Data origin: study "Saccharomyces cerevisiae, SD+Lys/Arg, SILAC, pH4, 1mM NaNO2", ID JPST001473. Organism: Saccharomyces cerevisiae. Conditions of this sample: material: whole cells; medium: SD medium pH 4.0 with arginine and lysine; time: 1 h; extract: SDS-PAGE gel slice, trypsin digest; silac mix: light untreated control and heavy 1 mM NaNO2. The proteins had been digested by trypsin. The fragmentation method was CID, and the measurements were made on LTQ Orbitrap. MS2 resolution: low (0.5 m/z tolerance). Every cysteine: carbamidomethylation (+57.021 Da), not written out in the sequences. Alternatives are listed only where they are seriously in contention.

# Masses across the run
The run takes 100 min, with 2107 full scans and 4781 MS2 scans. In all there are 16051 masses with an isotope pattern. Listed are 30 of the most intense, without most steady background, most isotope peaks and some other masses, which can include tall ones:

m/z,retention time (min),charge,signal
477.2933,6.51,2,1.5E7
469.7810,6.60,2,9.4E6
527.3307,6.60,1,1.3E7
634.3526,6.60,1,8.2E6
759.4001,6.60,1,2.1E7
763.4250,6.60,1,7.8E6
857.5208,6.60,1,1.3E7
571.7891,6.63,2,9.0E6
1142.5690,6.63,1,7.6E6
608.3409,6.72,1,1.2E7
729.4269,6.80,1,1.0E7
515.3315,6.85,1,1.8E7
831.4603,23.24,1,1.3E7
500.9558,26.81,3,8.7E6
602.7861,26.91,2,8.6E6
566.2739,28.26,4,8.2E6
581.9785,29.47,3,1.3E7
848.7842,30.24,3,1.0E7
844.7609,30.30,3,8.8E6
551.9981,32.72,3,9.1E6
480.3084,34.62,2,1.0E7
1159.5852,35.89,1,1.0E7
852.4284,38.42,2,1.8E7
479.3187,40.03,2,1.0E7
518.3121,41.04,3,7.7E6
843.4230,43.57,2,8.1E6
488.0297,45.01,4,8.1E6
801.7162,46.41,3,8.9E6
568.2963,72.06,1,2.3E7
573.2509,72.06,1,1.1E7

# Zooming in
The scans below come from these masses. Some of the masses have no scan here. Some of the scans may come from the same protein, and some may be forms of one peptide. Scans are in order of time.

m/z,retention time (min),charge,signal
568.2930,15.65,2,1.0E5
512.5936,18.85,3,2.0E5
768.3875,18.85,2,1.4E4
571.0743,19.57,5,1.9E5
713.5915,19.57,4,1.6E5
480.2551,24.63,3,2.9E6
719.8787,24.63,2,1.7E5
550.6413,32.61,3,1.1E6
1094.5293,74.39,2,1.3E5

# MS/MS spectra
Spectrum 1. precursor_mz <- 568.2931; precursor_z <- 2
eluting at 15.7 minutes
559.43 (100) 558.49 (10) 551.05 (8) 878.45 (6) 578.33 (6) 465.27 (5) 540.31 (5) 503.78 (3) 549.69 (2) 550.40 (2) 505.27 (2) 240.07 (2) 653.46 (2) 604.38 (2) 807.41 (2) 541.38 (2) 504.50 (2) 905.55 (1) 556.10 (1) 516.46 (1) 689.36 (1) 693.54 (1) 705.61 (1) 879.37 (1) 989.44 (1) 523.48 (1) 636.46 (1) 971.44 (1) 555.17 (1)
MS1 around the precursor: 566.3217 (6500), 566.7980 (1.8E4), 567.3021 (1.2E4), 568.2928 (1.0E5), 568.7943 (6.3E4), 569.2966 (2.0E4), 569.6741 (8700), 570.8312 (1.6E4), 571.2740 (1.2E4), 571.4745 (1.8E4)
Call: EKANDIGFNK
How sure: 99%
From: Small ribosomal subunit protein uS14A (RPS29A, P41057)
Matched peaks:
465.27  y4
578.33  y5
878.45  y8
503.78  y9^2
558.49  b5
540.31  b5-18
559.43  parent-18^2
541.38  b5-18+i
879.37  y8+i

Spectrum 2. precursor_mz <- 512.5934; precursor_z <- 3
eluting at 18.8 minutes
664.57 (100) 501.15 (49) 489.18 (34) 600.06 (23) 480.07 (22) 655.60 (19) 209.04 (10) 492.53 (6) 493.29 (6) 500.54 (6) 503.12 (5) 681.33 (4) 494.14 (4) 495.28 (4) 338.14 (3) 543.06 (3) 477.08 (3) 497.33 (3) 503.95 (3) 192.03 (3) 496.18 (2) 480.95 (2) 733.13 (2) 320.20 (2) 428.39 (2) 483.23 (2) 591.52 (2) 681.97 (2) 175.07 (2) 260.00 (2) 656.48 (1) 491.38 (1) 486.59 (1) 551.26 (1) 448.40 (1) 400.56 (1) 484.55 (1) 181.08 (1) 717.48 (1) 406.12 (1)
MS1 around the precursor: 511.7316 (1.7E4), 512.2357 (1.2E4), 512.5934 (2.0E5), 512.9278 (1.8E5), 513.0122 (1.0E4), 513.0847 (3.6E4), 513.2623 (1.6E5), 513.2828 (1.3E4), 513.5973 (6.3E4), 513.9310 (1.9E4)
Call: AHENVWFSHPRR
How sure: 99%
From: Small ribosomal subunit protein uS14A (RPS29A, P41057) (or a close relative)
Matched peaks:
428.39  y3
543.06  y8^2
600.06  y9^2
664.57  y10^2
733.13  y11^2
489.18  y11^3
209.04  b2
338.14  b3
681.33  b11^2
655.60  y10-18^2
320.20  b3-18

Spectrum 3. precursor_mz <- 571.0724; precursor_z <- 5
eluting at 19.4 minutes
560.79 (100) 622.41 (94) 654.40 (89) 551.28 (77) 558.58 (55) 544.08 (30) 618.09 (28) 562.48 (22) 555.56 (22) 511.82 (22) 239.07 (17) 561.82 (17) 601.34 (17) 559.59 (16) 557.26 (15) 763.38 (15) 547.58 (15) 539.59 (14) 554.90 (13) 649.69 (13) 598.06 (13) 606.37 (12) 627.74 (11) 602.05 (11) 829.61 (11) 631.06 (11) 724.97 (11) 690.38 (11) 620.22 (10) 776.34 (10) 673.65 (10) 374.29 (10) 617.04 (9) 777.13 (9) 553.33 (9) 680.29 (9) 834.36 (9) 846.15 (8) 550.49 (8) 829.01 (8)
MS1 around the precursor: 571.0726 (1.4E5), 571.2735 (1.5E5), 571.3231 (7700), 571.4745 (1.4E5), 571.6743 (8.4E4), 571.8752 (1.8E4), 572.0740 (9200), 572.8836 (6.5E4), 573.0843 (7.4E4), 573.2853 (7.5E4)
Call: THGAPTDEVRHVGDM(ox)GNVKTDEN(deam)GVAK
How sure: 90%
From: Superoxide dismutase [Cu-Zn] (SOD1, P00445)
Matched peaks:
374.29  y4
834.36  y8
617.04  y12^2
690.38  y13^2
776.34  y15^2
551.28  y16^3
724.97  y20^3
829.01  y23^3
239.07  b2
680.29  b7
601.34  b11^2 or y6-17

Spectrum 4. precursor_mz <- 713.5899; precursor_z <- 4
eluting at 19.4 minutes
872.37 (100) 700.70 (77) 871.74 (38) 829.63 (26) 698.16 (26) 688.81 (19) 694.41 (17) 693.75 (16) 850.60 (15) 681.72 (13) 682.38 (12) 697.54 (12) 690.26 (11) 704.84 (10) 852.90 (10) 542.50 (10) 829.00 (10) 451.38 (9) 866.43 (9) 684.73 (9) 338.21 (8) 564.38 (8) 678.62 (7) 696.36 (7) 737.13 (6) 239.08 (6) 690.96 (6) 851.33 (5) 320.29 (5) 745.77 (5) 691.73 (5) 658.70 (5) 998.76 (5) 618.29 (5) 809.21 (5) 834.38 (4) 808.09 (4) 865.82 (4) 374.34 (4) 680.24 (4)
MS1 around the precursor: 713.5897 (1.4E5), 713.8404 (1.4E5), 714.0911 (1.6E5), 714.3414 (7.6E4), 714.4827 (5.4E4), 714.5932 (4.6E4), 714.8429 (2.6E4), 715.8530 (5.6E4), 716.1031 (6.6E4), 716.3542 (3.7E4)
The same neutral mass as scan 3, at another charge and at about the same time. Recurring here: scan 3's b2, b7, y4, y8 and y13^2.
Call: THGAPTDEVRHVGDM(ox)GNVKTDEN(deam)GVAK
How sure: 70%
From: Superoxide dismutase [Cu-Zn] (SOD1, P00445), if the peptide is right
Matched peaks:
374.34  y4
618.29  y6
834.38  y8
690.26  y13^2
852.90  y24^3
871.74  y25^3
239.08  b2
680.24  b7
809.21  b8
737.13  b14^2

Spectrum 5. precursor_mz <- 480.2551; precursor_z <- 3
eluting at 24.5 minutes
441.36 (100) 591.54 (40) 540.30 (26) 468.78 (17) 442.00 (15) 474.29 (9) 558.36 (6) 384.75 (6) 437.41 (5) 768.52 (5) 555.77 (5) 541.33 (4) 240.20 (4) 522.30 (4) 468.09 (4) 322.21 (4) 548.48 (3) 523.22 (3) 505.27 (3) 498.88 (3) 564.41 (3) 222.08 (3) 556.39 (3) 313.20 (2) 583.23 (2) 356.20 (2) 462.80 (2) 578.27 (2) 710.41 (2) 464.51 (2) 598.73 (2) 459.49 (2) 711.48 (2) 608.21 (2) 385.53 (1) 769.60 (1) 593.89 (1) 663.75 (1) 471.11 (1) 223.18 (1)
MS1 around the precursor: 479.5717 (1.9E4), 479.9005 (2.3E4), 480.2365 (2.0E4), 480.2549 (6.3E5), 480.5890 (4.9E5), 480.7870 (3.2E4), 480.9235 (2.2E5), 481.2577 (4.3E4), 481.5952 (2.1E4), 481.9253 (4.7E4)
Call: EKANDIGFNKFR
How sure: 99%
From: Small ribosomal subunit protein uS14A (RPS29A, P41057)
Matched peaks:
322.21  y2
564.41  y4
768.52  y6
384.75  y6^2
441.36  y7^2
498.88  y8^2
555.77  y9^2
591.54  y10^2
558.36  b5
240.20  b2-18
540.30  b5-18
474.29  parent-18^3
769.60  y6+i

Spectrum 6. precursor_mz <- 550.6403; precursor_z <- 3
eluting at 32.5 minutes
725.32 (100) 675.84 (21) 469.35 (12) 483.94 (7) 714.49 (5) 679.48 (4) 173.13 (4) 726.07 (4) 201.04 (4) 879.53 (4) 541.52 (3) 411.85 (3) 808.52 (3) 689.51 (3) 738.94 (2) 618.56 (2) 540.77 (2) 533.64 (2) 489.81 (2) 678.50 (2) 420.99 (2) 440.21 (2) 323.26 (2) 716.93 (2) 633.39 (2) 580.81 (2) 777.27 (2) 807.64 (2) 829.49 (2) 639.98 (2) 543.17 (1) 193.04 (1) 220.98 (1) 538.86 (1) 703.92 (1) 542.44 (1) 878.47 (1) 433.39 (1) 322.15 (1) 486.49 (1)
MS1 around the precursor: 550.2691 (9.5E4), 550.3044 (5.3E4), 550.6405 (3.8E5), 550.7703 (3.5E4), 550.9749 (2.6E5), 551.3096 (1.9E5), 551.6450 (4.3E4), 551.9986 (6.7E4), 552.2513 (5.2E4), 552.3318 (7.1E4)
Call: no reliable match

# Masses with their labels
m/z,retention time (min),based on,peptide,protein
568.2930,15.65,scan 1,EKANDIGFNK,RPS29A
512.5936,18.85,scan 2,AHENVWFSHPRR,RPS29A (or a close relative)
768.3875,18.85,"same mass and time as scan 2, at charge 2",AHENVWFSHPRR,RPS29A (or a close relative)
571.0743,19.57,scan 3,THGAPTDEVRHVGDM(ox)GNVKTDEN(deam)GVAK,SOD1
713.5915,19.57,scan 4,THGAPTDEVRHVGDM(ox)GNVKTDEN(deam)GVAK (uncertain),"SOD1, if the peptide is right"
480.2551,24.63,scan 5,EKANDIGFNKFR,RPS29A
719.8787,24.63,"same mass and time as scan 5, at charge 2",EKANDIGFNKFR,RPS29A
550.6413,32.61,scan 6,unknown,-
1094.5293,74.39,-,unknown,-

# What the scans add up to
- Scans 1, 2 and 5: 3 peptides of Small ribosomal subunit protein uS14A (RPS29A, P41057). These scans cover residues 2-13 and 45-56 of its 56 residues. 1 of the peptides could also come from a close relative.